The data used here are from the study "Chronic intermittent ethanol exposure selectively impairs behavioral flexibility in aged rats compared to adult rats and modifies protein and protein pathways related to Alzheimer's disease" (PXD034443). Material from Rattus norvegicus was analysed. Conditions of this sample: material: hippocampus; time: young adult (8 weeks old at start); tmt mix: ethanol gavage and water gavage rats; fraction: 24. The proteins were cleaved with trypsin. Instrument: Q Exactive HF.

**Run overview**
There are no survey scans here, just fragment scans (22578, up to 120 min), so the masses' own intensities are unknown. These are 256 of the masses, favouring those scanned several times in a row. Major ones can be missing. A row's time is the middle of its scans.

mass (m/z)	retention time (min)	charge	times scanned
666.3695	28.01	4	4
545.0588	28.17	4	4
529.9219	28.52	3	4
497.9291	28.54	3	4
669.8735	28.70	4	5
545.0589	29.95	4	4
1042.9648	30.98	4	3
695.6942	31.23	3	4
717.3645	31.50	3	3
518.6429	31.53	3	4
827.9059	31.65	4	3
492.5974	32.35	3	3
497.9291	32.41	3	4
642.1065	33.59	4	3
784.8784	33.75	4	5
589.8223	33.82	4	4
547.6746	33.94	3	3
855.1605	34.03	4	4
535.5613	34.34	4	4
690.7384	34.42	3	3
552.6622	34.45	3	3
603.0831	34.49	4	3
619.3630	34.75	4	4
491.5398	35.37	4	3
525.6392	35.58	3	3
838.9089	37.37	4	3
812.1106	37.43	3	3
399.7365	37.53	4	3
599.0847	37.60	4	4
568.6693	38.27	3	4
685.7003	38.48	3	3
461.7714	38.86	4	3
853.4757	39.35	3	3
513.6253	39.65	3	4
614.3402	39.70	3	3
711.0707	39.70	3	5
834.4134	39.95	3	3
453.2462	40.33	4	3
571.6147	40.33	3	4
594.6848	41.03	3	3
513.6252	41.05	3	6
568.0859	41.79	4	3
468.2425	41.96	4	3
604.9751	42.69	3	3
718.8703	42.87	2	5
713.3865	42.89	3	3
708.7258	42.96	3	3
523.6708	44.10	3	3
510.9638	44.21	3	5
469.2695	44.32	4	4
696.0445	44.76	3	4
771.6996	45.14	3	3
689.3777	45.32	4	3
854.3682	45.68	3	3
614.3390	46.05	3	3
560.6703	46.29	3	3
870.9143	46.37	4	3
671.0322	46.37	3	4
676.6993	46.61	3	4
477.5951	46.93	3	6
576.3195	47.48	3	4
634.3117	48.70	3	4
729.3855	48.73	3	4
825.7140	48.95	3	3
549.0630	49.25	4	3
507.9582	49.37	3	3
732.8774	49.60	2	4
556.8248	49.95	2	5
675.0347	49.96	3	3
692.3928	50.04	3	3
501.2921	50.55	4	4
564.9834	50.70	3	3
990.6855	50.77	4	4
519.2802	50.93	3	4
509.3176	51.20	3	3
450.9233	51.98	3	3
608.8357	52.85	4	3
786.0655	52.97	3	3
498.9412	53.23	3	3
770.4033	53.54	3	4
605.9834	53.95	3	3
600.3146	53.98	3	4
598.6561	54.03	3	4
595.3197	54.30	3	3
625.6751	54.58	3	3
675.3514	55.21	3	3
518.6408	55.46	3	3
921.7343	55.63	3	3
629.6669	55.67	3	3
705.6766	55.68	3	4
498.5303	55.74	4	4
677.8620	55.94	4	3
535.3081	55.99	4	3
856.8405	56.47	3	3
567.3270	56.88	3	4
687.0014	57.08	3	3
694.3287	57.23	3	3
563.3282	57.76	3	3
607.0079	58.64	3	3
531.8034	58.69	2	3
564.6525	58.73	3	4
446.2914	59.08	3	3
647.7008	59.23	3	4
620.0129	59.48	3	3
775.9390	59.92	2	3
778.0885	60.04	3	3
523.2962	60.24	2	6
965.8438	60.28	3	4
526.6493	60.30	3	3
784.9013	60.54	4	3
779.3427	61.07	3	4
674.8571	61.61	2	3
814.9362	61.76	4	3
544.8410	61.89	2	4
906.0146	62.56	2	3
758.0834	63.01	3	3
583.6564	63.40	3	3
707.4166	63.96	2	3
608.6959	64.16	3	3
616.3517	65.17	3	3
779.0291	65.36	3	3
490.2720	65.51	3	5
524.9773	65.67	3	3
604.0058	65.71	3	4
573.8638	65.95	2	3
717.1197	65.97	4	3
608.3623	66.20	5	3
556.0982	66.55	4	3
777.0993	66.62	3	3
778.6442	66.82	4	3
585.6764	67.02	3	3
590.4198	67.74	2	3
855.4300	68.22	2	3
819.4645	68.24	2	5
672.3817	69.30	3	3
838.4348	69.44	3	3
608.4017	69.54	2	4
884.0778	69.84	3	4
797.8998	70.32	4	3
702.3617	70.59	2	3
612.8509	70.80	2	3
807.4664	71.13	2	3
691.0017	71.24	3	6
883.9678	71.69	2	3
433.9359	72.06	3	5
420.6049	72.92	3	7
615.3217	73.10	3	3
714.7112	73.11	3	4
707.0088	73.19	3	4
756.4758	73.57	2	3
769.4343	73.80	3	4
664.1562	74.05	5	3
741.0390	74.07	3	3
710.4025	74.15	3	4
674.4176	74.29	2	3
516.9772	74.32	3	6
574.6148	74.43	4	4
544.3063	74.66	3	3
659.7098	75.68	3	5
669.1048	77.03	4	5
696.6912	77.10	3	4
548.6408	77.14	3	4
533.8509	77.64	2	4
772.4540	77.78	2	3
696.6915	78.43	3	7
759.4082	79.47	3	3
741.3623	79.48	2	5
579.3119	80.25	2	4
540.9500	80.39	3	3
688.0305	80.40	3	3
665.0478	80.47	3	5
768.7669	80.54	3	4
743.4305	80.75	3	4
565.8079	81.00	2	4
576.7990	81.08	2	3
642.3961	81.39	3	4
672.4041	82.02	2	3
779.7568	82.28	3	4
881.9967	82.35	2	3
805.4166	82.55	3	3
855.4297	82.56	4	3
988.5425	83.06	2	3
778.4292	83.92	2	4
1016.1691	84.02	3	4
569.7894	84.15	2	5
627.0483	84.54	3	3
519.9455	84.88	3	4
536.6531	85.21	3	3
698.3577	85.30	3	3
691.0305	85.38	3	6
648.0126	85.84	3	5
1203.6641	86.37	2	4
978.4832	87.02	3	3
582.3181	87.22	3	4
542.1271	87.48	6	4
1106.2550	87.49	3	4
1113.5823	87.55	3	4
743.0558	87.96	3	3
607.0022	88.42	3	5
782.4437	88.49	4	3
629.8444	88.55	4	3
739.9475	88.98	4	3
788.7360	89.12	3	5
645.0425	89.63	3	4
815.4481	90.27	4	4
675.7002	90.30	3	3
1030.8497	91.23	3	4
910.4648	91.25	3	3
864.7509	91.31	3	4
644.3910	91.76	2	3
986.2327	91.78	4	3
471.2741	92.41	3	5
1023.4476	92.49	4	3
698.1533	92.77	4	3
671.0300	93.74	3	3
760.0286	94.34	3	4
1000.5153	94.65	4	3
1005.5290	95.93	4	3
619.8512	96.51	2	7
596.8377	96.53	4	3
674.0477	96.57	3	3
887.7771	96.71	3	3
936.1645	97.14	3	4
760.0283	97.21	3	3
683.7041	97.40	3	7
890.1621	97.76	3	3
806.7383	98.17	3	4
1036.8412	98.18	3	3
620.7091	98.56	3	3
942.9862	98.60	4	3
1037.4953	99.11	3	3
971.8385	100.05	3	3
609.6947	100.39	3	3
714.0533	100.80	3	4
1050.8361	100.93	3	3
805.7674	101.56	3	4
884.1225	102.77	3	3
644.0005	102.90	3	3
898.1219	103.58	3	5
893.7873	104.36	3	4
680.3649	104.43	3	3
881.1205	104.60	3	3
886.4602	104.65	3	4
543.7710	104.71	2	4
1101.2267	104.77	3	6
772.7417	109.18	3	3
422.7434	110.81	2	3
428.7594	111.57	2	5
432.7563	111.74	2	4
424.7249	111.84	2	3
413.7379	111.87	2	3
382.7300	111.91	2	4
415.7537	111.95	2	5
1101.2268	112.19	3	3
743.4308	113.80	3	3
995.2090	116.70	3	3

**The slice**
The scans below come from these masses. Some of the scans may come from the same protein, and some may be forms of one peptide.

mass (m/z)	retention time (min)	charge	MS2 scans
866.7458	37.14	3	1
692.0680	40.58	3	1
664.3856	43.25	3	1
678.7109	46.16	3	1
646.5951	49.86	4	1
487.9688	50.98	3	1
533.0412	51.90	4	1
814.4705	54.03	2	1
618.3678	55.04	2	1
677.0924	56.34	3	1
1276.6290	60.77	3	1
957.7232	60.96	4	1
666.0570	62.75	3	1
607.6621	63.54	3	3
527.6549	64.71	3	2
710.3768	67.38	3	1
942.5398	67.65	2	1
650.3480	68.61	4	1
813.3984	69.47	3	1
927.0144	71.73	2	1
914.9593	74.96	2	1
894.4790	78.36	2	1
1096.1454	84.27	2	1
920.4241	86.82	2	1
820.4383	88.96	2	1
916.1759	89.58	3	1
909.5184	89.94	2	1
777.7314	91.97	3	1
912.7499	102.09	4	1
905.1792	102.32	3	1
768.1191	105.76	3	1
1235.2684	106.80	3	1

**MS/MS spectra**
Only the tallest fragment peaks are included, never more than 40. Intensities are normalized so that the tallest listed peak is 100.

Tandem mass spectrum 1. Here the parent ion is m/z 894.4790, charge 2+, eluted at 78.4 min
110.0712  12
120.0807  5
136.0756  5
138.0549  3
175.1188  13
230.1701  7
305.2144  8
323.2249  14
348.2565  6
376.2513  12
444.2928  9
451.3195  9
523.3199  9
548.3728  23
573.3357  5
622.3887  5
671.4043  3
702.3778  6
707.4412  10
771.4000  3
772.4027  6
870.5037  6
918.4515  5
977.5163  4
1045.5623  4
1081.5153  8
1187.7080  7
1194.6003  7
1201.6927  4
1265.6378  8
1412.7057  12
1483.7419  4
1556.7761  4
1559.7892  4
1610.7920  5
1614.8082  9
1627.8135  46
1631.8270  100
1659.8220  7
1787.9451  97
Call: [+304.2071]-AFALYSEEEGVLR
Chance of being right: 99%
Source protein: Nidogen-2 (Nid2, B5DFC9)
Peak labels:
- 120.08: imm F
- 136.08: imm Y
- 175.12: y1
- 305.21: cleaved tag
- 348.26: a1
- 376.25: b1
- 444.29: y4
- 523.32: b2
- 573.34: y5
- 702.38: y6
- 707.44: b4
- 870.50: b5
- 918.45: y8
- 1081.52: y9
- 1194.60: y10
- 1265.64: y11
- 1412.71: y12
- 1787.95: prec

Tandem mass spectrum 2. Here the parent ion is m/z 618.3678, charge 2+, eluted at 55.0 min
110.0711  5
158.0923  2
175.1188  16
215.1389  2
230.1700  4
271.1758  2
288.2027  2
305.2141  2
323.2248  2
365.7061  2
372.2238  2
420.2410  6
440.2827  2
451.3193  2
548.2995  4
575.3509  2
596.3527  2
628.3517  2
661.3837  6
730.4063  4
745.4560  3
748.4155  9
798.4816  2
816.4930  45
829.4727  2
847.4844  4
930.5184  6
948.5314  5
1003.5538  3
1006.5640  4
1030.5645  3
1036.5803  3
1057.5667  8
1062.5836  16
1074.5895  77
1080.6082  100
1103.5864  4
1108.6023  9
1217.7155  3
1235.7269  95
Call: [+304.2071]-DAGLSVTLR
Chance of being right: 99%
Source protein: Membrane-associated guanylate kinase, WW and PDZ domain-containing protein 2 (Magi2, O88382)
Peak labels:
- 158.09: y1-NH3
- 175.12: y1
- 271.18: y2-NH3
- 288.20: y2
- 305.21: cleaved tag
- 372.22: y3-NH3
- 420.24: b1
- 548.30: b3
- 575.35: y5
- 661.38: b4
- 730.41: b5-H2O
- 745.46: y7
- 748.42: b5
- 798.48: y8-H2O
- 816.49: y8
- 829.47: b6-H2O
- 847.48: b6
- 930.52: b7-H2O
- 948.53: b7
- 1235.73: prec

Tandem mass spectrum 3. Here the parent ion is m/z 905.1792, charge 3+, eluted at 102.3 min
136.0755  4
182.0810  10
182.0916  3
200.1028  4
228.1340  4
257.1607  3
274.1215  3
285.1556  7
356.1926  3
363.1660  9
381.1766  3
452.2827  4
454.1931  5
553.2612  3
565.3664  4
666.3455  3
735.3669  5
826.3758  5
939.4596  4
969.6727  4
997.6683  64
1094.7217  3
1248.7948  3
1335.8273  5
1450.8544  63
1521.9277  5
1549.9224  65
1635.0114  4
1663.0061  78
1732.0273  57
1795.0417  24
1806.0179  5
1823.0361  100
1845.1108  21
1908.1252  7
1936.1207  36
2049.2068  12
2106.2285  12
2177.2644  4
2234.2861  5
Call: [+304.2071]-FLK[+304.2071]PPGSDVLC[+57.0215]ILGAGVQAY
Chance of being right: 99%
Source protein: Ketimine reductase mu-crystallin (Crym, Q9QYU4)
Peak labels:
- 136.08: imm Y
- 182.08: y1
- 200.10: internal-QA
- 228.13: internal-VQ
- 274.12: internal-LC[+57.0215]
- 285.16: internal-GVQ
- 356.19: internal-AGVQ
- 363.17: y3-H2O
- 381.18: y3
- 452.28: b1
- 454.19: internal-PPGSD
- 553.26: internal-PPGSDV
- 565.37: b2
- 969.67: a3
- 997.67: b3
- 1094.72: b4
- 1248.79: b6
- 1335.83: b7
- 1450.85: b8
- 1521.93: a9
- 1549.92: b9
- 1635.01: a10
- 1663.01: b10
- 1795.04: a11
- 1806.02: b11-NH3
- 1823.04: b11
- 1908.13: a12
- 1936.12: b12
- 2049.21: b13
- 2106.23: b14
- 2177.26: b15
- 2234.29: b16

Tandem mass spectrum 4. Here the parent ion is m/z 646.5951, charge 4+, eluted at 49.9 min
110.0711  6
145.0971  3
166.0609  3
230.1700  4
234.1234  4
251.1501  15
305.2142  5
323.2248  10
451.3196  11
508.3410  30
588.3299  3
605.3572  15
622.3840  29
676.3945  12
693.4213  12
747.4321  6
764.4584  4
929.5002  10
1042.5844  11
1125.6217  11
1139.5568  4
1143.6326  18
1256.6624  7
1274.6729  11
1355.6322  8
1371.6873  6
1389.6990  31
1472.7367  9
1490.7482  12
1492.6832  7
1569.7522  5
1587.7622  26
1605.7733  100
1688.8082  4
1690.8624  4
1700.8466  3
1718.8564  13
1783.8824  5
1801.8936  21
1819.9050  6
Call: [+304.2071]-LHTTGDLTMDTDLTAANGK[+304.2071]
Chance of being right: 99%
Source protein: Heat shock 70 kDa protein 12A (Hspa12a, A0A8I6A691)
Peak labels:
- 110.07: imm H
- 305.21: cleaved tag
- 451.32: y1
- 508.34: y2
- 605.36: y3-NH3
- 622.38: y3
- 676.39: y4-NH3
- 693.42: y4
- 747.43: y5-NH3
- 764.46: y5
- 929.50: b6
- 1042.58: b7
- 1125.62: b8-H2O
- 1143.63: b8
- 1256.66: b9-H2O
- 1274.67: b9
- 1371.69: b10-H2O
- 1389.70: b10
- 1472.74: b11-H2O
- 1490.75: b11
- 1587.76: b12-H2O
- 1605.77: b12
- 1690.86: a13
- 1700.85: b13-H2O
- 1718.86: b13
- 1801.89: b14-H2O
- 1819.91: b14

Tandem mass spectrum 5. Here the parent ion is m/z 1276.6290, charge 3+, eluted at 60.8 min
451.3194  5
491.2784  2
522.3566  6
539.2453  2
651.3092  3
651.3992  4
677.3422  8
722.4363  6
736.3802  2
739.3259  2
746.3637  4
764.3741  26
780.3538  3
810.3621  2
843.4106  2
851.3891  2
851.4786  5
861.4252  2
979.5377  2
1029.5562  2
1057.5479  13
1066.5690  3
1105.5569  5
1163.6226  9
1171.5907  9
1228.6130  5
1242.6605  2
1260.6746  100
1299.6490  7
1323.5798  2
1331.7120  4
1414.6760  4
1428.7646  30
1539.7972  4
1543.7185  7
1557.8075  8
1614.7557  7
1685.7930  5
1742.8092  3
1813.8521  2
Call: [+304.2071]-GEGESPPVNGADEAAGATGDAIEPAPPSQEAEAK[+304.2071]
Chance of being right: 99%
Source protein: MARCKS-related protein (Marcksl1, Q9EPH2)
Peak labels:
- 451.32: y1
- 491.28: b2
- 522.36: y2
- 539.25: internal-PPSQE
- 651.40: y3
- 677.34: b4
- 722.44: y4
- 736.38: a5
- 746.36: b5-H2O
- 764.37: b5
- 843.41: b6-H2O
- 851.48: y5
- 861.43: b6
- 979.54: y6
- 1029.56: a8
- 1057.55: b8
- 1066.57: y7
- 1163.62: y8
- 1171.59: b9
- 1228.61: b10
- 1242.66: y9-H2O
- 1260.67: y9
- 1299.65: b11
- 1331.71: y10
- 1414.68: b12
- 1428.76: y11
- 1539.80: y12-H2O
- 1543.72: b13
- 1557.81: y12
- 1614.76: b14
- 1685.79: b15
- 1742.81: b16
- 1813.85: b17

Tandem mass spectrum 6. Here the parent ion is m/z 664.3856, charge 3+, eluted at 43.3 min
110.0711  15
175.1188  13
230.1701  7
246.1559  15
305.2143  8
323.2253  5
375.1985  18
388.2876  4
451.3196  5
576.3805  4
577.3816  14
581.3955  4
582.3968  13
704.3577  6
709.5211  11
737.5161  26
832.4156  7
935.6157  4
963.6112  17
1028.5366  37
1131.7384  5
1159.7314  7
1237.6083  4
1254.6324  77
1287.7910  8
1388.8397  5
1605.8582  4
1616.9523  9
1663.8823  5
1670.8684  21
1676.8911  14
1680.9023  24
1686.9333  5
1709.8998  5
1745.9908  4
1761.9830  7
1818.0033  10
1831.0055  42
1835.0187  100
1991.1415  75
Call: [+304.2071]-K[+304.2071]PEPVQTLDEAR
Chance of being right: 99%
Source protein: WD repeat domain-containing protein 83 (Wdr83, Q5BLX8)
Peak labels:
- 175.12: y1
- 246.16: y2
- 305.21: cleaved tag
- 375.20: y3
- 704.36: y6
- 709.52: a1
- 737.52: b1
- 832.42: y7
- 935.62: a3
- 963.61: b3
- 1028.54: y9
- 1131.74: a5
- 1159.73: b5
- 1237.61: y11-NH3
- 1254.63: y11
- 1287.79: b6
- 1388.84: b7
- 1616.95: b9
- 1745.99: b10
- 1991.14: prec

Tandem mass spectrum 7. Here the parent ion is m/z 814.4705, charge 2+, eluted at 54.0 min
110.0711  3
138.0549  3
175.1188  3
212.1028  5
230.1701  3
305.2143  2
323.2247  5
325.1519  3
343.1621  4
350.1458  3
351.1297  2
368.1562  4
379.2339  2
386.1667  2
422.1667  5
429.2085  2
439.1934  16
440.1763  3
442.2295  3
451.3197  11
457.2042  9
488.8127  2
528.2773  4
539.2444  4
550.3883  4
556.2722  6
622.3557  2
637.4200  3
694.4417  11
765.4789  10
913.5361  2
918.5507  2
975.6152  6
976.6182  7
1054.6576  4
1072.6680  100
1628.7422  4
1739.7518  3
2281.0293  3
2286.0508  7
Call: NPSSAVPPLAGSVK[+304.2071]
Chance of being right: 99%
Source protein: LIM domain 7 (Lmo7, A0ABK0LP56)
Peak labels:
- 212.10: b2
- 305.21: cleaved tag
- 343.16: internal-PSSA
- 368.16: b4-H2O
- 379.23: internal-PPLA
- 386.17: b4
- 429.21: a5
- 439.19: b5-H2O
- 440.18: b5-NH3
- 442.23: internal-PSSAV
- 451.32: y1
- 457.20: b5
- 528.28: a6
- 539.24: b6-NH3
- 550.39: y2
- 556.27: b6
- 637.42: y3
- 694.44: y4
- 765.48: y5
- 975.62: y7
- 1054.66: y8-H2O
- 1072.67: y8

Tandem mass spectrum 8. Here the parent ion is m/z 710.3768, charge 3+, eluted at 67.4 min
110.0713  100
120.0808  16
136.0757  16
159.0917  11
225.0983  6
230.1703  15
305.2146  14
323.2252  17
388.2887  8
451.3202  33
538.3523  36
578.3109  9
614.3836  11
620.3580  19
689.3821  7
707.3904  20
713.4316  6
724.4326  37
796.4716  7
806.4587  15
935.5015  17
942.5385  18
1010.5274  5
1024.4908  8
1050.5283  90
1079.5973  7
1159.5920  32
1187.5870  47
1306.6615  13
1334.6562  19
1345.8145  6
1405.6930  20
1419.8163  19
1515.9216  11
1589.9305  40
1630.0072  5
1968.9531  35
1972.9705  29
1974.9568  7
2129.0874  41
Call: [+304.2071]-SIDSVEDHFAWSK[+304.2071]
Chance of being right: 99%
Source protein: Peroxiredoxin-6 (Prdx6, O35244)
Peak labels:
- 110.07: imm H
- 120.08: imm F
- 159.09: imm W
- 305.21: cleaved tag
- 451.32: y1
- 538.35: y2
- 620.36: b3
- 689.38: b4-H2O
- 707.39: b4
- 724.43: y3
- 806.46: b5
- 935.50: b6
- 942.54: y5
- 1050.53: b7
- 1079.60: y6
- 1159.59: a8
- 1187.59: b8
- 1306.66: a9
- 1334.66: b9
- 1405.69: b10

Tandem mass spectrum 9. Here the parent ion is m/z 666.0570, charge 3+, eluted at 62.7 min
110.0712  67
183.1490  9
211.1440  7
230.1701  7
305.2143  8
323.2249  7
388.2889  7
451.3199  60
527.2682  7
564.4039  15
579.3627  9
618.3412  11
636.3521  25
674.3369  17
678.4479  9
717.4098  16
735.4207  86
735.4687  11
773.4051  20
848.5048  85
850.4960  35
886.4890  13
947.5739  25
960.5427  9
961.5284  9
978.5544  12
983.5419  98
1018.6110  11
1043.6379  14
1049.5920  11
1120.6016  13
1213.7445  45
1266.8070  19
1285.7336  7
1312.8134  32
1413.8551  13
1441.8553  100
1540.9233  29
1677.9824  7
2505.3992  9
Call: [+304.2071]-ETTVLVAQDGNIK[+304.2071]
Chance of being right: 99%
Source protein: Versican core protein (Vcan, D4A8Y6)
Peak labels:
- 305.21: cleaved tag
- 451.32: y1
- 564.40: y2
- 618.34: b3-H2O
- 636.35: b3
- 678.45: y3
- 717.41: b4-H2O
- 735.42: b4
- 735.47: y4
- 848.50: b5
- 850.50: y5
- 947.57: b6
- 960.54: y6-H2O
- 961.53: y6-NH3
- 978.55: y6
- 1018.61: b7
- 1049.59: y7

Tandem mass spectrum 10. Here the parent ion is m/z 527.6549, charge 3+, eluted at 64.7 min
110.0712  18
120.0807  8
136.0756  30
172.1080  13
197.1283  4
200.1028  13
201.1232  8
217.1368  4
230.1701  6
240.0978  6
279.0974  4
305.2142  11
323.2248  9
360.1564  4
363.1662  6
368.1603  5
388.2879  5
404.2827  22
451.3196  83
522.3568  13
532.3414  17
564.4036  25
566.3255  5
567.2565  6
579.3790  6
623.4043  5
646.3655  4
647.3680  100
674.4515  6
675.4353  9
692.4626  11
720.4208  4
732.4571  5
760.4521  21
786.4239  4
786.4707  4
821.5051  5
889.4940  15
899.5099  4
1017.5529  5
Call: [+304.2071]-VQDIEQLK[+304.2071]
Chance of being right: 99%
Source protein: Sister chromatid cohesion protein PDS5 homolog B (Pds5b, Q6TRW4)
Peak labels:
- 305.21: cleaved tag
- 404.28: b1
- 451.32: y1
- 532.34: b2
- 564.40: y2
- 647.37: b3
- 674.45: y3-H2O
- 675.44: y3-NH3
- 692.46: y3
- 732.46: a4
- 760.45: b4
- 821.51: y4
- 889.49: b5
- 1017.55: b6

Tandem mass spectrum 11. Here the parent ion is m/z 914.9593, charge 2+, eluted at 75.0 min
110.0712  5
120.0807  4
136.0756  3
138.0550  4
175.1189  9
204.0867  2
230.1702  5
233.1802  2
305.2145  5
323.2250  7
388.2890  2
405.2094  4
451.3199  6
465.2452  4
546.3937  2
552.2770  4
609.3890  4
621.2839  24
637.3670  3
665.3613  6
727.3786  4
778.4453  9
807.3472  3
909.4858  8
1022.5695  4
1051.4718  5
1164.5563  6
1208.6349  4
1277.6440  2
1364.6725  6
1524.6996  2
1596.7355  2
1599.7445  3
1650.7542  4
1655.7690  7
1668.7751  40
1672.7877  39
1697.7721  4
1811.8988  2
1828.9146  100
Call: [+304.2071]-C[+57.0215]SILMLADSETER
Chance of being right: 99%
Source protein: Serine/threonine-protein kinase MRCK alpha (Cdc42bpa, O54874)
Peak labels:
- 175.12: y1
- 305.21: cleaved tag
- 405.21: y3
- 465.25: b1
- 552.28: b2
- 621.28: y5
- 637.37: a3
- 665.36: b3
- 778.45: b4
- 807.35: y7
- 909.49: b5
- 1022.57: b6
- 1051.47: y9
- 1164.56: y10
- 1208.63: b8
- 1277.64: y11
- 1364.67: y12
- 1828.91: prec

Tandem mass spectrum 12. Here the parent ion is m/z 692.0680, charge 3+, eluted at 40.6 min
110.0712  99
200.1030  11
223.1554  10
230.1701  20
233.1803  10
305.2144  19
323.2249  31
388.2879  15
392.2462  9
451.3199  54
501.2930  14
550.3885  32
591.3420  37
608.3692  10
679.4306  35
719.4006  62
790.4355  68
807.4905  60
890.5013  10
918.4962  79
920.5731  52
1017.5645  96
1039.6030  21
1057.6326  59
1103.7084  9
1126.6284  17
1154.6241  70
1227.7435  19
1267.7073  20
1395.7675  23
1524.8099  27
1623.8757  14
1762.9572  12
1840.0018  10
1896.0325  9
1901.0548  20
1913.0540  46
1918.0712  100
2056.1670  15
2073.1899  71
Call: [+304.2071]-SQAQAQVHLQEVK[+304.2071]
Chance of being right: 99%
Source protein: Synaptotagmin-5 (Syt5, P47861)
Peak labels:
- 110.07: imm H
- 200.10: internal-QA
- 305.21: cleaved tag
- 392.25: b1
- 451.32: y1
- 550.39: y2
- 591.34: b3
- 679.43: y3
- 719.40: b4
- 790.44: b5
- 807.49: y4
- 890.50: a6
- 918.50: b6
- 920.57: y5
- 1017.56: b7
- 1057.63: y6
- 1126.63: a8
- 1154.62: b8
- 1267.71: b9
- 1395.77: b10
- 1524.81: b11
- 1623.88: b12

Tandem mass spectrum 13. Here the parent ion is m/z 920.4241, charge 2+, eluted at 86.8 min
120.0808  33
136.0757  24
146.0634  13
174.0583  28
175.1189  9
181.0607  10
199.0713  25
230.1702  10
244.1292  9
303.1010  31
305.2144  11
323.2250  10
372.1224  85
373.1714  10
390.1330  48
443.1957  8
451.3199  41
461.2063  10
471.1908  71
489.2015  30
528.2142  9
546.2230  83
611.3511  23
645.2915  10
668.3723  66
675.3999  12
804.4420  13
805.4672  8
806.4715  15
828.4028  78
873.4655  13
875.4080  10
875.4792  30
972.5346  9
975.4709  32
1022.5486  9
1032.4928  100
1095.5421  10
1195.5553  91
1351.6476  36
Call: [+42.0106]-MESVGVYGFC[+57.0215]GC[+57.0215]K[+304.2071]
Chance of being right: 99%
Source protein: Heat shock 70 kDa protein 12A (Hspa12a, A0A8I6A691)
Peak labels:
- 120.08: imm F
- 136.08: imm Y
- 146.06: a1
- 174.06: b1
- 244.13: internal-SVG
- 303.10: b2
- 305.21: cleaved tag
- 372.12: b3-H2O
- 373.17: internal-ESVG
- 390.13: b3
- 451.32: y1
- 461.21: a4
- 471.19: b4-H2O
- 489.20: b4
- 528.21: b5-H2O
- 546.22: b5
- 611.35: y2
- 645.29: b6
- 668.37: y3
- 828.40: y4
- 975.47: y5
- 1032.49: y6
- 1195.56: y7
- 1351.65: y9

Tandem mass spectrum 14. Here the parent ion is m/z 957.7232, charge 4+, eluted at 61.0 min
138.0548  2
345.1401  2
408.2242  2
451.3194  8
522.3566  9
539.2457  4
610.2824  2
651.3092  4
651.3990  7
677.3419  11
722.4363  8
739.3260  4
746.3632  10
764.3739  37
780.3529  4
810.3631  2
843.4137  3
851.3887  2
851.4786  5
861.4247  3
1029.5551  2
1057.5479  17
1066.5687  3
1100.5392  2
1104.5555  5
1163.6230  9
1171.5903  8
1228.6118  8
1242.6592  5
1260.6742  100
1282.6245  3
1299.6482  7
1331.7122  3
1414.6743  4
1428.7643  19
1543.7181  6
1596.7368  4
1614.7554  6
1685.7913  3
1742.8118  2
Same neutral mass as scan 5, at another charge and at about the same time. Recurring here: scan 5's y3, y4, y5, y7, y8, y9, y10 and y11.
Call: [+304.2071]-GEGESPPVNGADEAAGATGDAIEPAPPSQEAEAK[+304.2071]
Chance of being right: 99%
Source protein: MARCKS-related protein (Marcksl1, Q9EPH2)
Peak labels:
- 345.14: internal-SQE
- 408.22: internal-PPVN
- 451.32: y1
- 522.36: y2
- 539.25: internal-PPSQE
- 610.28: internal-PPSQEA
- 651.40: y3
- 677.34: b4
- 722.44: y4
- 746.36: b5-H2O
- 764.37: b5
- 843.41: b6-H2O
- 851.48: y5
- 861.42: b6
- 1029.56: a8
- 1057.55: b8
- 1066.57: y7
- 1163.62: y8
- 1171.59: b9
- 1228.61: b10
- 1242.66: y9-H2O
- 1260.67: y9
- 1282.62: b11-NH3
- 1299.65: b11
- 1331.71: y10
- 1414.67: b12
- 1428.76: y11
- 1543.72: b13
- 1596.74: b14-H2O
- 1614.76: b14
- 1685.79: b15
- 1742.81: b16

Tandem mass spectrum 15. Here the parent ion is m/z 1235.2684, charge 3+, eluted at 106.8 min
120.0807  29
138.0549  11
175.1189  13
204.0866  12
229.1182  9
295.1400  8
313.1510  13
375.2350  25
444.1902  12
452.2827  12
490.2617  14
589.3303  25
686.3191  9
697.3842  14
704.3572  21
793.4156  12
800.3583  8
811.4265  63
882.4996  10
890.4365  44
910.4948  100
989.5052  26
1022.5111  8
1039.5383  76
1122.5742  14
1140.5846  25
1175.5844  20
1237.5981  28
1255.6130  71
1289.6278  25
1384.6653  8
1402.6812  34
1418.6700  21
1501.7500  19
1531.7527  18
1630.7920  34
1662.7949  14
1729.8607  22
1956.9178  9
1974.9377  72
Call: [+304.2071]-FSGTNVETDFVEVPSQMLENWVWDVDSLR
Chance of being right: 99%
Source protein: Neurolysin, mitochondrial (Nln, P42676)
Peak labels:
- 120.08: imm F
- 175.12: y1
- 229.12: internal-VE
- 295.14: internal-PSQ-H2O
- 313.15: internal-PSQ
- 375.24: y3
- 444.19: internal-PSQM
- 452.28: b1
- 490.26: y4
- 589.33: y5
- 686.32: internal-PSQMLE
- 697.38: b4
- 704.36: y6
- 793.42: b5-H2O
- 811.43: b5
- 882.50: a6
- 890.44: y7
- 910.49: b6
- 989.51: y8
- 1022.51: b7-NH3
- 1039.54: b7
- 1122.57: b8-H2O
- 1140.58: b8
- 1175.58: y9
- 1237.60: b9-H2O
- 1255.61: b9
- 1289.63: y10
- 1384.67: b10-H2O
- 1402.68: b10
- 1418.67: y11
- 1501.75: b11
- 1531.75: y12
- 1630.79: b12
- 1662.79: y13
- 1729.86: b13
- 1956.92: y16-H2O
- 1974.94: y16

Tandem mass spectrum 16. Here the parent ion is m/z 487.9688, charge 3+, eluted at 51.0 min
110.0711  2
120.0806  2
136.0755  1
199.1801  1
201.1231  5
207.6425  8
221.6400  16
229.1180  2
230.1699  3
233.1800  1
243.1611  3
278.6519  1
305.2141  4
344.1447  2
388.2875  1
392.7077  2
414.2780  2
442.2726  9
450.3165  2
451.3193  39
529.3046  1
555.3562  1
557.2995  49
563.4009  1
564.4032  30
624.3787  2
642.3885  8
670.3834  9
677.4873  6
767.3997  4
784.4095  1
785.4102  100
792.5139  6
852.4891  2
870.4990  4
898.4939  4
Call: [+304.2071]-HDLDIIK[+304.2071]
Chance of being right: 99%
Source protein: Ran-binding protein 6 (Ranbp6, D4A634)
Peak labels:
- 110.07: imm H
- 201.12: internal-DL-CO
- 221.64: b1++
- 229.12: internal-DL
- 305.21: cleaved tag
- 344.14: internal-DLD
- 414.28: a1
- 442.27: b1
- 451.32: y1
- 529.30: a2
- 557.30: b2
- 564.40: y2
- 642.39: a3
- 670.38: b3
- 677.49: y3
- 767.40: b4-H2O
- 785.41: b4
- 792.51: y4
- 870.50: a5
- 898.49: b5

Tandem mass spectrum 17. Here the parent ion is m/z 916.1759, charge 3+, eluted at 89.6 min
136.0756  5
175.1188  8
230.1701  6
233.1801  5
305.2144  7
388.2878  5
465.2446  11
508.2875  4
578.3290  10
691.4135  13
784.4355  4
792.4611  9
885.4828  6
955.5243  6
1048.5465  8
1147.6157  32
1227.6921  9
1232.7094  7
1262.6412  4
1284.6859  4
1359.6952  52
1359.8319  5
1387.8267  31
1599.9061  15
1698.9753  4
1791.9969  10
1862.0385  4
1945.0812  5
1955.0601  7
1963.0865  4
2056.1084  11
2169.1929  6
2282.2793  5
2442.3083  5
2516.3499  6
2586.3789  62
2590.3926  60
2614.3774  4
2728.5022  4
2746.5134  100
Call: [+304.2071]-C[+57.0215]LLTYK[+304.2071]PDVYTYLGIYR
Chance of being right: 99%
Source protein: UPF0696 protein C11orf68 homolog (Bles03, Q566Q8)
Peak labels:
- 136.08: imm Y
- 175.12: y1
- 305.21: cleaved tag
- 465.24: b1
- 508.29: y4
- 578.33: b2
- 691.41: b3
- 784.44: y6
- 792.46: b4
- 885.48: y7
- 955.52: b5
- 1048.55: y8
- 1147.62: y9
- 1262.64: y10
- 1359.70: y11
- 1359.83: a6
- 1387.83: b6
- 1599.91: b8
- 1698.98: b9
- 1792.00: y12
- 1862.04: b10
- 1945.08: b11-H2O
- 1955.06: y13
- 1963.09: b11
- 2056.11: y14
- 2169.19: y15
- 2282.28: y16
- 2746.51: prec

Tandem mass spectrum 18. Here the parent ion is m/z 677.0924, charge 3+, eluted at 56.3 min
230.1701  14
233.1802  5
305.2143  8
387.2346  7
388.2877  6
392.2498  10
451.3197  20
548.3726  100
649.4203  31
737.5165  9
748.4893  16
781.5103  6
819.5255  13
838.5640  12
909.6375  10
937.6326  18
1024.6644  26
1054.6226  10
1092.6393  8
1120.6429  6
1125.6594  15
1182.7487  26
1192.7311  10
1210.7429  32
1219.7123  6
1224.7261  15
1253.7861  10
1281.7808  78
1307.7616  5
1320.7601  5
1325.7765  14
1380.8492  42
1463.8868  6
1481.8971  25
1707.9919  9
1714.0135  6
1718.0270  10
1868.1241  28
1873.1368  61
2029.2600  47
Call: [+304.2071]-K[+304.2071]TVSWAVTPK[+304.2071]
Chance of being right: 99%
Source protein: Alpha-1-macroglobulin (A1m, Q63041)
Peak labels:
- 305.21: cleaved tag
- 451.32: y1
- 548.37: y2
- 649.42: y3
- 737.52: b1
- 748.49: y4
- 819.53: y5
- 838.56: b2
- 909.64: a3
- 937.63: b3
- 1024.66: b4
- 1092.64: y7
- 1182.75: a5
- 1192.73: b5-H2O
- 1210.74: b5
- 1253.79: a6
- 1281.78: b6
- 1380.85: b7
- 1463.89: b8-H2O
- 1481.90: b8
- 2029.26: prec

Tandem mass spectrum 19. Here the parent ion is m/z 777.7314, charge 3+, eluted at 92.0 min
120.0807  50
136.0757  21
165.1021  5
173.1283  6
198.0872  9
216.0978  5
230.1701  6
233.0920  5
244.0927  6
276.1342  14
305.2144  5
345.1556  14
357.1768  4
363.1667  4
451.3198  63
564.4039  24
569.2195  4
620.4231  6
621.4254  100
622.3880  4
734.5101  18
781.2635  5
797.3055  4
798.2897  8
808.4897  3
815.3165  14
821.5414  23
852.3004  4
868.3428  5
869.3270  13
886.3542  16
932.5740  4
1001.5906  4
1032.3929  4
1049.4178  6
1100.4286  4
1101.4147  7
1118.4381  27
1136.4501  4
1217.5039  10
Call: QDLNDNDAYSVFQSIGLK[+304.2071]
Chance of being right: 99%
Source protein: Alpha-1-macroglobulin (A1m, Q63041)
Peak labels:
- 120.08: imm F
- 136.08: imm Y
- 216.10: a2
- 244.09: b2
- 276.13: internal-FQ
- 305.21: cleaved tag
- 345.16: internal-FQS-H2O
- 357.18: b3
- 363.17: internal-FQS
- 451.32: y1
- 564.40: y2
- 569.22: b5-NH3
- 621.43: y3
- 734.51: y4
- 797.31: b7-H2O
- 798.29: b7-NH3
- 815.32: b7
- 821.54: y5
- 868.34: b8-H2O
- 869.33: b8-NH3
- 886.35: b8
- 932.57: y6-NH3
- 1032.39: b9-NH3
- 1049.42: b9
- 1118.44: b10-H2O
- 1136.45: b10
- 1217.50: b11-H2O

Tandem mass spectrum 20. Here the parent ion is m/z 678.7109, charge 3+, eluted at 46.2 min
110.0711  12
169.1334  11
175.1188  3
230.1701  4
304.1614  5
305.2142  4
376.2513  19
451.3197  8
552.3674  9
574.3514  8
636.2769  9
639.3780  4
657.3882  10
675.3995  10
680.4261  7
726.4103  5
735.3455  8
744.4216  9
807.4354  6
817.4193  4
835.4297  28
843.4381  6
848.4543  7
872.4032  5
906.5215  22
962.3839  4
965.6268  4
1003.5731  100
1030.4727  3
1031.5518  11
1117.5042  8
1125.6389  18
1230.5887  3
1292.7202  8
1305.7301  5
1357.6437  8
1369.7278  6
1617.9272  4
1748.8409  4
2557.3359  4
Call: [+304.2071]-APTTC[+57.0215]PVPPEQTK[+304.2071]
Chance of being right: 99%
Source protein: Serine/threonine-protein kinase MRCK alpha (Cdc42bpa, O54874)
Peak labels:
- 305.21: cleaved tag
- 376.25: b1
- 451.32: y1
- 552.37: y2
- 574.35: b3
- 657.39: b4-H2O
- 675.40: b4
- 680.43: y3
- 807.44: a5
- 817.42: b5-H2O
- 835.43: b5
- 906.52: y5
- 1003.57: y6
- 1031.55: b7
Probable second peptide in the scan: [+304.2071]-SADK[+304.2071]DPM[+15.9949]LLSGTHVMEGSGR, 4+, precursor 678.85. Ions: y1 175.12, y6 636.28, y7 735.35, y8 872.40, y10 1030.47, y11 1117.50, b5 1125.64, y12 1230.59, b7 1369.73

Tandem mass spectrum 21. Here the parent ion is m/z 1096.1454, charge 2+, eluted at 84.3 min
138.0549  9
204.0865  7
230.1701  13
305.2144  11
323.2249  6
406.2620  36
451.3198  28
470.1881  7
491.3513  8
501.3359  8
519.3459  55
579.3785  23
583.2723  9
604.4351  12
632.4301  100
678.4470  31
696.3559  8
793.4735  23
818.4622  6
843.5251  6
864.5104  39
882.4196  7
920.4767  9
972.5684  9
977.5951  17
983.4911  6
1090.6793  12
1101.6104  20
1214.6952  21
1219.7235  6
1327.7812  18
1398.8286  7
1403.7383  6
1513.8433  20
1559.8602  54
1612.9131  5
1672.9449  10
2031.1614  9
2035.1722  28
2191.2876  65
Call: [+304.2071]-TILPNEELIADVQK[+304.2071]
Chance of being right: 99%
Source protein: Alpha-1-macroglobulin (A1m, Q63041)
Peak labels:
- 305.21: cleaved tag
- 406.26: b1
- 451.32: y1
- 470.19: internal-PNEE
- 491.35: a2
- 501.34: b2-H2O
- 519.35: b2
- 579.38: y2
- 583.27: internal-PNEEL
- 604.44: a3
- 632.43: b3
- 678.45: y3
- 696.36: internal-PNEELI
- 793.47: y4
- 843.53: b5
- 864.51: y5
- 972.57: b6
- 977.60: y6
- 1090.68: y7
- 1101.61: b7
- 1214.70: b8
- 1219.72: y8
- 1327.78: b9
- 1398.83: b10
- 1513.84: b11
- 1559.86: y11
- 1612.91: b12
- 1672.94: y12
- 2191.29: prec

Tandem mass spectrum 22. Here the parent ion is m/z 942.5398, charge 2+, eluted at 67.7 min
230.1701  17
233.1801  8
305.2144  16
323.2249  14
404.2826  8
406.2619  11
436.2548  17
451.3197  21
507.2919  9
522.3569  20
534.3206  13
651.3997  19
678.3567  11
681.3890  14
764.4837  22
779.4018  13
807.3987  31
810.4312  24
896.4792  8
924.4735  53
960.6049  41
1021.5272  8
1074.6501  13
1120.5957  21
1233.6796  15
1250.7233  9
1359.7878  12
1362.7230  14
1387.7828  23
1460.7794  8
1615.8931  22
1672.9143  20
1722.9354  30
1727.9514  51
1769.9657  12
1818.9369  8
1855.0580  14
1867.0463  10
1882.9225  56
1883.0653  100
Call: [+304.2071]-TQFENPVLEAK[+304.2071]
Chance of being right: 99%
Source protein: Membrane-associated guanylate kinase, WW and PDZ domain-containing protein 2 (Magi2, O88382)
Peak labels:
- 305.21: cleaved tag
- 406.26: b1
- 451.32: y1
- 522.36: y2
- 534.32: b2
- 651.40: y3
- 681.39: b3
- 764.48: y4
- 810.43: b4
- 896.48: a5
- 924.47: b5
- 960.60: y6
- 1021.53: b6
- 1074.65: y7
- 1120.60: b7
- 1233.68: b8
- 1362.72: b9

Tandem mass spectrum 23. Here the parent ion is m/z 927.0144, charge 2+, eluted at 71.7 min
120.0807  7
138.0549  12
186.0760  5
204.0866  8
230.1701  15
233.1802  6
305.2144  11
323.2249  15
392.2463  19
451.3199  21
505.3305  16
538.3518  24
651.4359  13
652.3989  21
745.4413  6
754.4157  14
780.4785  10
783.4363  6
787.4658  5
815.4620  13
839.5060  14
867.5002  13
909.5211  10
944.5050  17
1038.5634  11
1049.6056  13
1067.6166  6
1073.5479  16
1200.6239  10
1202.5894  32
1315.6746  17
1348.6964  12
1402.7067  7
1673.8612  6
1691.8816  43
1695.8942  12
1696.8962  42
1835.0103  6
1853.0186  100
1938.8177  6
Call: [+304.2071]-SIFYEEEISK[+304.2071]
Chance of being right: 99%
Source protein: Serine/threonine-protein kinase MRCK alpha (Cdc42bpa, O54874)
Peak labels:
- 120.08: imm F
- 305.21: cleaved tag
- 392.25: b1
- 451.32: y1
- 505.33: b2
- 538.35: y2
- 651.44: y3
- 652.40: b3
- 780.48: y4
- 787.47: a4
- 815.46: b4
- 909.52: y5
- 944.51: b5
- 1038.56: y6
- 1073.55: b6
- 1202.59: b7
- 1315.67: b8
- 1348.70: y8
- 1402.71: b9
- 1853.02: prec

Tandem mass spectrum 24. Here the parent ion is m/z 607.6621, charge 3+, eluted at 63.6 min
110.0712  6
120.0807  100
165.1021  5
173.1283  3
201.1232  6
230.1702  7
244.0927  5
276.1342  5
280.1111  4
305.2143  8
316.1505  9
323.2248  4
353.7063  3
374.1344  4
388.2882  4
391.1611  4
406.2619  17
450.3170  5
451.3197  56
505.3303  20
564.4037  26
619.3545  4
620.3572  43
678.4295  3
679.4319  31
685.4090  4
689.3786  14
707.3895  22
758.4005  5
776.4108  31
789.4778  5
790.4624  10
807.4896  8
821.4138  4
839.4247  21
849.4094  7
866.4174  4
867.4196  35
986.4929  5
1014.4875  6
Call: [+304.2071]-TVDSC[+57.0215]FQDLK[+304.2071]
Chance of being right: 99%
Source protein: Leucine zipper transcription factor-like protein 1 (Lztfl1, Q562C6)
Peak labels:
- 120.08: imm F
- 244.09: internal-QD
- 276.13: internal-FQ
- 305.21: cleaved tag
- 391.16: internal-FQD
- 406.26: b1
- 451.32: y1
- 505.33: b2
- 564.40: y2
- 620.36: b3
- 679.43: y3
- 689.38: b4-H2O
- 707.39: b4
- 789.48: y4-H2O
- 790.46: y4-NH3
- 807.49: y4
- 839.42: a5
- 849.41: b5-H2O
- 867.42: b5
- 986.49: a6
- 1014.49: b6

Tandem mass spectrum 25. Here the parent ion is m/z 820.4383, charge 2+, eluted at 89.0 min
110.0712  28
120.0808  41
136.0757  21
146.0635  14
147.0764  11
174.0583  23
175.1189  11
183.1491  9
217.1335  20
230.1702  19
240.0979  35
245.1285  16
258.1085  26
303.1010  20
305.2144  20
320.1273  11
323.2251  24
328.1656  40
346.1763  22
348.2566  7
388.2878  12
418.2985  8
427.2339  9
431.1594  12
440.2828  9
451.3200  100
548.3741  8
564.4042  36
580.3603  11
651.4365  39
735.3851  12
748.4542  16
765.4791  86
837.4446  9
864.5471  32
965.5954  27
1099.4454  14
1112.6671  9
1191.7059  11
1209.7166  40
Call: [+42.0106]-MEQPFTVNSLK[+304.2071]
Chance of being right: 99%
Source protein: AMSH-like protease (Stambpl1, B0BMZ5)
Peak labels:
- 120.08: imm F
- 146.06: a1
- 174.06: b1
- 217.13: internal-PF-CO
- 240.10: internal-EQ-H2O
- 245.13: internal-PF
- 258.11: internal-EQ
- 303.10: b2
- 305.21: cleaved tag
- 328.17: internal-PFT-H2O
- 346.18: internal-PFT
- 431.16: b3
- 451.32: y1
- 564.40: y2
- 651.44: y3
- 748.45: y4-NH3
- 765.48: y4
- 864.55: y5
- 965.60: y6
- 1112.67: y7
- 1191.71: y8-H2O
- 1209.72: y8

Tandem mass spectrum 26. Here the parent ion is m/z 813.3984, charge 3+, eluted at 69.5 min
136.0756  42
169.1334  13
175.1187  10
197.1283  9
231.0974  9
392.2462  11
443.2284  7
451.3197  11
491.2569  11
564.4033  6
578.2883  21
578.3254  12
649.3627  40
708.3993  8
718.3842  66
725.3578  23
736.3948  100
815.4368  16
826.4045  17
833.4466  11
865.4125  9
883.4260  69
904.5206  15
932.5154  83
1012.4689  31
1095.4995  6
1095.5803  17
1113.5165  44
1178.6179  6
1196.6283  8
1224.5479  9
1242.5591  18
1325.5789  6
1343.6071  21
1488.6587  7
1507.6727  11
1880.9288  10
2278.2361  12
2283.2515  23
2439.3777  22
Call: [+304.2071]-SWASPVYTETEGTFSSTQR
Chance of being right: 99%
Source protein: LIM domain 7 (Lmo7, A0ABK0LP56)
Peak labels:
- 136.08: imm Y
- 169.13: internal-PV-CO
- 175.12: y1
- 197.13: internal-PV
- 231.10: internal-TE
- 392.25: b1
- 491.26: y4
- 578.29: y5
- 578.33: b2
- 649.36: b3
- 708.40: a4
- 718.38: b4-H2O
- 725.36: y6
- 736.39: b4
- 815.44: b5-H2O
- 826.40: y7
- 833.45: b5
- 865.41: y8-H2O
- 883.43: y8
- 904.52: a6
- 932.52: b6
- 1012.47: y9
- 1095.50: y10-H2O
- 1095.58: b7
- 1113.52: y10
- 1178.62: b8-H2O
- 1196.63: b8
- 1224.55: y11-H2O
- 1242.56: y11
- 1343.61: y12
- 1488.66: y13-H2O

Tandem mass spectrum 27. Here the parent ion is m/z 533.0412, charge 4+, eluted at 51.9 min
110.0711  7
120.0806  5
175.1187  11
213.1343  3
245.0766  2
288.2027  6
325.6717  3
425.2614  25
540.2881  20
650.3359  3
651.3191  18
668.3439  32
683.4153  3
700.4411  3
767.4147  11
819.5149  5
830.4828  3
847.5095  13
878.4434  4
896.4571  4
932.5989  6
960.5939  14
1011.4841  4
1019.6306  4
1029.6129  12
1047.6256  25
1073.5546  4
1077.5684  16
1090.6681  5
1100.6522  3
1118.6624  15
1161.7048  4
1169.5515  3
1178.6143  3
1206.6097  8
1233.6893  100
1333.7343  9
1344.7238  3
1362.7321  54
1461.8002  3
Call: [+304.2071]-RAPAFLSADEVQDHLR
Chance of being right: 99%
Source protein: Ketimine reductase mu-crystallin (Crym, Q9QYU4)
Peak labels:
- 110.07: imm H
- 120.08: imm F
- 175.12: y1
- 213.13: y3++
- 245.08: internal-DE
- 288.20: y2
- 325.67: y5-H2O++
- 425.26: y3
- 540.29: y4
- 650.34: y5-H2O
- 651.32: y5-NH3
- 668.34: y5
- 683.42: b4-NH3
- 700.44: b4
- 767.41: y6
- 819.51: a5
- 830.48: b5-NH3
- 847.51: b5
- 878.44: y7-H2O
- 896.46: y7
- 932.60: a6
- 960.59: b6
- 1011.48: y8
- 1019.63: a7
- 1029.61: b7-H2O
- 1047.63: b7
- 1090.67: a8
- 1100.65: b8-H2O
- 1118.66: b8
- 1169.55: y10
- 1233.69: b9
- 1344.72: b10-H2O
- 1362.73: b10
- 1461.80: b11

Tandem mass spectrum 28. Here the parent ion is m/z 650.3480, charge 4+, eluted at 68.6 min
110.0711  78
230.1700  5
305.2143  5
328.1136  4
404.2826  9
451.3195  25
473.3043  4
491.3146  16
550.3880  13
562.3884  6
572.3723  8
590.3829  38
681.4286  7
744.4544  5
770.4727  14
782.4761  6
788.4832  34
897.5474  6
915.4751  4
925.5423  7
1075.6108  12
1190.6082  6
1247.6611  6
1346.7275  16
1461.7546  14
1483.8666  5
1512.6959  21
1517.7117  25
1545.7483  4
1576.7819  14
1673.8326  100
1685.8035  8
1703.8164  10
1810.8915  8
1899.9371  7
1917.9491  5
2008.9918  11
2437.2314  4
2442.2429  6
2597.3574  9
Call: [+304.2071]-VSVPTHPDDVGDASLTMVK[+304.2071] and a sodium ion in place of a proton (+21.982 Da), position not fixed by the fragments
Chance of being right: 90%
Source protein: Versican core protein (Vcan, D4A8Y6)
Peak labels:
- 110.07: imm H
- 305.21: cleaved tag
- 328.11: internal-PDD
- 404.28: b1
- 451.32: y1
- 473.30: b2-H2O
- 491.31: b2
- 550.39: y2
- 562.39: a3
- 572.37: b3-H2O
- 590.38: b3
- 681.43: y3
- 770.47: b5-H2O
- 782.48: y4
- 788.48: b5
- 897.55: a6
- 925.54: b6
- 1247.66: y9
- 1346.73: y10
- 1461.75: y11
- 1545.75: b12
- 1576.78: y12
- 1673.83: y13
- 1685.80: b14-H2O
- 1703.82: b14
- 1810.89: y14
- 1899.94: b16-H2O
- 1917.95: b16
- 2008.99: y16

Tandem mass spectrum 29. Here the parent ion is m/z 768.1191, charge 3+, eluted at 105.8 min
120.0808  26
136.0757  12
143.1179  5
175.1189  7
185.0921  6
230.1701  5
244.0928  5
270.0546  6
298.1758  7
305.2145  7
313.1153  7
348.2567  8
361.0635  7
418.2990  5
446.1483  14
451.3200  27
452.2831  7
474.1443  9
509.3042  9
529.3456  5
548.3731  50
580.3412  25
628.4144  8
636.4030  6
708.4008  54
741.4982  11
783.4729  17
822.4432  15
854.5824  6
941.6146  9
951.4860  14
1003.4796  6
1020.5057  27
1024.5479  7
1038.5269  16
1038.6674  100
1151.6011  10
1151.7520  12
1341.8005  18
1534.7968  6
Call: [+304.2071]-FGAQNESLLPSILVLLQR
Chance of being right: 99%
Source protein: Coatomer subunit gamma (Copg2, A0ABK0L4I3)
Peak labels:
- 120.08: imm F
- 175.12: y1
- 185.09: internal-PS
- 244.09: internal-NE
- 298.18: internal-LPS
- 305.21: cleaved tag
- 452.28: b1
- 509.30: b2
- 529.35: y4
- 580.34: b3
- 628.41: y5
- 708.40: b4
- 741.50: y6
- 822.44: b5
- 854.58: y7
- 941.61: y8
- 951.49: b6
- 1020.51: b7-H2O
- 1038.53: b7
- 1038.67: y9
- 1151.60: b8
- 1151.75: y10

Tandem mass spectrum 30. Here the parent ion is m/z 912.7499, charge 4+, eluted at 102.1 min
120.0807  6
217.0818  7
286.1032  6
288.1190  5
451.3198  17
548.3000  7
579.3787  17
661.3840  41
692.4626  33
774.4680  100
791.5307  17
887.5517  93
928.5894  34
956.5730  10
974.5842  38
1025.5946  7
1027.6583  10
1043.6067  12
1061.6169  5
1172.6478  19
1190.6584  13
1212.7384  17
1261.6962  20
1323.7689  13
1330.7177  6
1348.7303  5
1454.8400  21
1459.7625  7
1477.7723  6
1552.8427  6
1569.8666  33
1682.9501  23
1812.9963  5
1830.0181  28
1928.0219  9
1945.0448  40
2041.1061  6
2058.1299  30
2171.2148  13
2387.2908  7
Call: [+304.2071]-GEGILISSEASELLDFIDNQGQVHVIQK[+304.2071]
Chance of being right: 99%
Source protein: Tubulin--tyrosine ligase (Ttl, Q9QXJ0)
Peak labels:
- 120.08: imm F
- 217.08: internal-SE
- 288.12: internal-SEA
- 451.32: y1
- 548.30: b3
- 579.38: y2
- 661.38: b4
- 692.46: y3
- 774.47: b5
- 791.53: y4
- 887.55: b6
- 928.59: y5
- 956.57: b7-H2O
- 974.58: b7
- 1027.66: y6
- 1043.61: b8-H2O
- 1061.62: b8
- 1172.65: b9-H2O
- 1190.66: b9
- 1212.74: y8
- 1261.70: b10
- 1323.77: y9-NH3
- 1330.72: b11-H2O
- 1348.73: b11
- 1454.84: y10
- 1459.76: b12-H2O
- 1477.77: b12
- 1552.84: y11-NH3
- 1569.87: y11
- 1682.95: y12
- 1813.00: y13-NH3
- 1830.02: y13
- 1928.02: y14-NH3
- 1945.04: y14
- 2041.11: y15-NH3
- 2058.13: y15
- 2171.21: y16
- 2387.29: y18

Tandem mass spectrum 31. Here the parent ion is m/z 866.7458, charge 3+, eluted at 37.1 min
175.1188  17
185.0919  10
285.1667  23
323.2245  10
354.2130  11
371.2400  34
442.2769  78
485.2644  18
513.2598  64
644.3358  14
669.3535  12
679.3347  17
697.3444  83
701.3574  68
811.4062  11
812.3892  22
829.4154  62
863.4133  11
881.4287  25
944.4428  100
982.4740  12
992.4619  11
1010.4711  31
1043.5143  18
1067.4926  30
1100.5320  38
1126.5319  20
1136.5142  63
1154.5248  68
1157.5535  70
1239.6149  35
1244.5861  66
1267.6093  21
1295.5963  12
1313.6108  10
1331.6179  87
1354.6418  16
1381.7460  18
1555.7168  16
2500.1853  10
Call: RQPMPSPSEGSLSSGGVDQGSDAPVR
Chance of being right: 99%
Source protein: Serine/threonine-protein kinase MRCK alpha (Cdc42bpa, O54874)
Peak labels:
- 175.12: y1
- 185.09: internal-PS
- 285.17: b2
- 354.21: y3-NH3
- 371.24: y3
- 442.28: y4
- 485.26: a4
- 513.26: b4
- 644.34: y6
- 669.35: a6
- 679.33: b6-H2O
- 697.34: b6
- 701.36: y7
- 811.41: y8-H2O
- 812.39: y8-NH3
- 829.42: y8
- 863.41: b8-H2O
- 881.43: b8
- 944.44: y9
- 982.47: a9
- 992.46: b9-H2O
- 1010.47: b9
- 1043.51: y10
- 1067.49: b10
- 1100.53: y11
- 1126.53: a11
- 1136.51: b11-H2O
- 1154.52: b11
- 1157.55: y12
- 1239.61: a12
- 1244.59: y13
- 1267.61: b12
- 1313.61: y14-H2O
- 1331.62: y14
- 1354.64: b13
- 1555.72: b16

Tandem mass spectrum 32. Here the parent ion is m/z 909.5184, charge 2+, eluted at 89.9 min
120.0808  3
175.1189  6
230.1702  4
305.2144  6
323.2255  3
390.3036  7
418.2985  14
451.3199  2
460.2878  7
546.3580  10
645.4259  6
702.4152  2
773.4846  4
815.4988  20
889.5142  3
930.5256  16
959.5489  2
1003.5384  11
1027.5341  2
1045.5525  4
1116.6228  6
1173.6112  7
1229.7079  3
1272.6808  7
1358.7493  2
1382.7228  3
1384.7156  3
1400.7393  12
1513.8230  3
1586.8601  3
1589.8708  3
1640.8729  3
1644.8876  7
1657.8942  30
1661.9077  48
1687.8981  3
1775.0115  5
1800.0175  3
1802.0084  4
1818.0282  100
Call: [+304.2071]-IQVQDDLLETLAR
Chance of being right: 99%
Source protein: ADAM metallopeptidase domain 11 (Adam11, D4A6U1)
Peak labels:
- 175.12: y1
- 305.21: cleaved tag
- 390.30: a1
- 418.30: b1
- 460.29: y4
- 546.36: b2
- 645.43: b3
- 702.42: y6
- 773.48: b4
- 815.50: y7
- 930.53: y8
- 1003.54: b6
- 1027.53: y9-H2O
- 1045.55: y9
- 1116.62: b7
- 1173.61: y10
- 1229.71: b8
- 1272.68: y11
- 1358.75: b9
- 1382.72: y12-H2O
- 1400.74: y12
- 1818.03: prec

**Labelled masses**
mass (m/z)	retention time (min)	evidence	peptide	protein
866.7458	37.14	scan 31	RQPMPSPSEGSLSSGGVDQGSDAPVR	Cdc42bpa
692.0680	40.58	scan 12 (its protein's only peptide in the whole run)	[+304.2071]-SQAQAQVHLQEVK[+304.2071]	Syt5 (rests on one peptide)
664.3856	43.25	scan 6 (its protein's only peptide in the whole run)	[+304.2071]-K[+304.2071]PEPVQTLDEAR	Wdr83 (rests on one peptide)
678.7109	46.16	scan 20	[+304.2071]-APTTC[+57.0215]PVPPEQTK[+304.2071]	Cdc42bpa
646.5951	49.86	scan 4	[+304.2071]-LHTTGDLTMDTDLTAANGK[+304.2071]	Hspa12a
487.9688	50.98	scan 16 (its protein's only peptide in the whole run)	[+304.2071]-HDLDIIK[+304.2071]	Ranbp6 (rests on one peptide)
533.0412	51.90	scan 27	[+304.2071]-RAPAFLSADEVQDHLR	Crym
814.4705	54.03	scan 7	NPSSAVPPLAGSVK[+304.2071]	Lmo7
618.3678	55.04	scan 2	[+304.2071]-DAGLSVTLR	Magi2
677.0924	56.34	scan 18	[+304.2071]-K[+304.2071]TVSWAVTPK[+304.2071]	A1m
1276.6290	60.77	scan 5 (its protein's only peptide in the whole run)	[+304.2071]-GEGESPPVNGADEAAGATGDAIEPAPPSQEAEAK[+304.2071]	Marcksl1 (rests on one peptide)
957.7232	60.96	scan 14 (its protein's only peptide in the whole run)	[+304.2071]-GEGESPPVNGADEAAGATGDAIEPAPPSQEAEAK[+304.2071]	Marcksl1 (rests on one peptide)
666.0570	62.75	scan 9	[+304.2071]-ETTVLVAQDGNIK[+304.2071]	Vcan
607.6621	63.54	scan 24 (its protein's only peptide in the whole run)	[+304.2071]-TVDSC[+57.0215]FQDLK[+304.2071]	Lztfl1 (rests on one peptide)
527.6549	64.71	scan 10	[+304.2071]-VQDIEQLK[+304.2071]	Pds5b
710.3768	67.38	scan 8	[+304.2071]-SIDSVEDHFAWSK[+304.2071]	Prdx6
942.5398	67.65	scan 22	[+304.2071]-TQFENPVLEAK[+304.2071]	Magi2
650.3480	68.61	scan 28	[+304.2071]-VSVPTHPDDVGDASLTMVK[+304.2071] plus a sodium ion in place of a proton (+21.982 Da), site not determined	Vcan
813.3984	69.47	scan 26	[+304.2071]-SWASPVYTETEGTFSSTQR	Lmo7
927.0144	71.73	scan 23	[+304.2071]-SIFYEEEISK[+304.2071]	Cdc42bpa
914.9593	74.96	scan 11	[+304.2071]-C[+57.0215]SILMLADSETER	Cdc42bpa
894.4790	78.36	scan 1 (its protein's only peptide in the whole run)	[+304.2071]-AFALYSEEEGVLR	Nid2 (rests on one peptide)
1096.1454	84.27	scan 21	[+304.2071]-TILPNEELIADVQK[+304.2071]	A1m
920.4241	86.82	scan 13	[+42.0106]-MESVGVYGFC[+57.0215]GC[+57.0215]K[+304.2071]	Hspa12a
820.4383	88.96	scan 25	[+42.0106]-MEQPFTVNSLK[+304.2071]	Stambpl1
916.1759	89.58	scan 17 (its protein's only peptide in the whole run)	[+304.2071]-C[+57.0215]LLTYK[+304.2071]PDVYTYLGIYR	Bles03 (rests on one peptide)
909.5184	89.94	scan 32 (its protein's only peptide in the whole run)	[+304.2071]-IQVQDDLLETLAR	Adam11 (rests on one peptide)
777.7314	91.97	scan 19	QDLNDNDAYSVFQSIGLK[+304.2071]	A1m
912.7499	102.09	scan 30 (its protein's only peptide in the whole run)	[+304.2071]-GEGILISSEASELLDFIDNQGQVHVIQK[+304.2071]	Ttl (rests on one peptide)
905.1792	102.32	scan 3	[+304.2071]-FLK[+304.2071]PPGSDVLC[+57.0215]ILGAGVQAY	Crym
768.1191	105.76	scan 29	[+304.2071]-FGAQNESLLPSILVLLQR	Copg2
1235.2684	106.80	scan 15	[+304.2071]-FSGTNVETDFVEVPSQMLENWVWDVDSLR	Nln

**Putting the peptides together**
- Scans 2 and 22: 2 peptides of Membrane-associated guanylate kinase, WW and PDZ domain-containing protein 2 (Magi2, O88382). These scans cover residues 374-384 and 997-1005 of its 1277 residues.
- Scans 3 and 27: 2 peptides of Ketimine reductase mu-crystallin (Crym, Q9QYU4). These scans cover residues 3-18 and 129-148 of its 313 residues.
- Scans 4 and 13: 2 peptides of Heat shock 70 kDa protein 12A (Hspa12a, A0A8I6A691). These scans cover residues 2-14 and 159-177 of its 691 residues.
- Scans 7 and 26: 2 peptides of LIM domain 7 (Lmo7, A0ABK0LP56). These scans cover residues 290-308 and 1614-1627 of its 1729 residues.
- Scans 9 and 28: 2 peptides of Versican core protein (Vcan, D4A8Y6). These scans cover residues 80-92 and 101-119 of its 3357 residues.
- Scans 11, 20, 23 and 31: 4 peptides of Serine/threonine-protein kinase MRCK alpha (Cdc42bpa, O54874). These scans cover residues 697-706, 1058-1070, 1177-1189 and 1659-1684 of its 1732 residues.
- Scans 18, 19 and 21: 3 peptides of Alpha-1-macroglobulin (A1m, Q63041). These scans cover residues 543-556, 659-676 and 868-877 of its 1500 residues.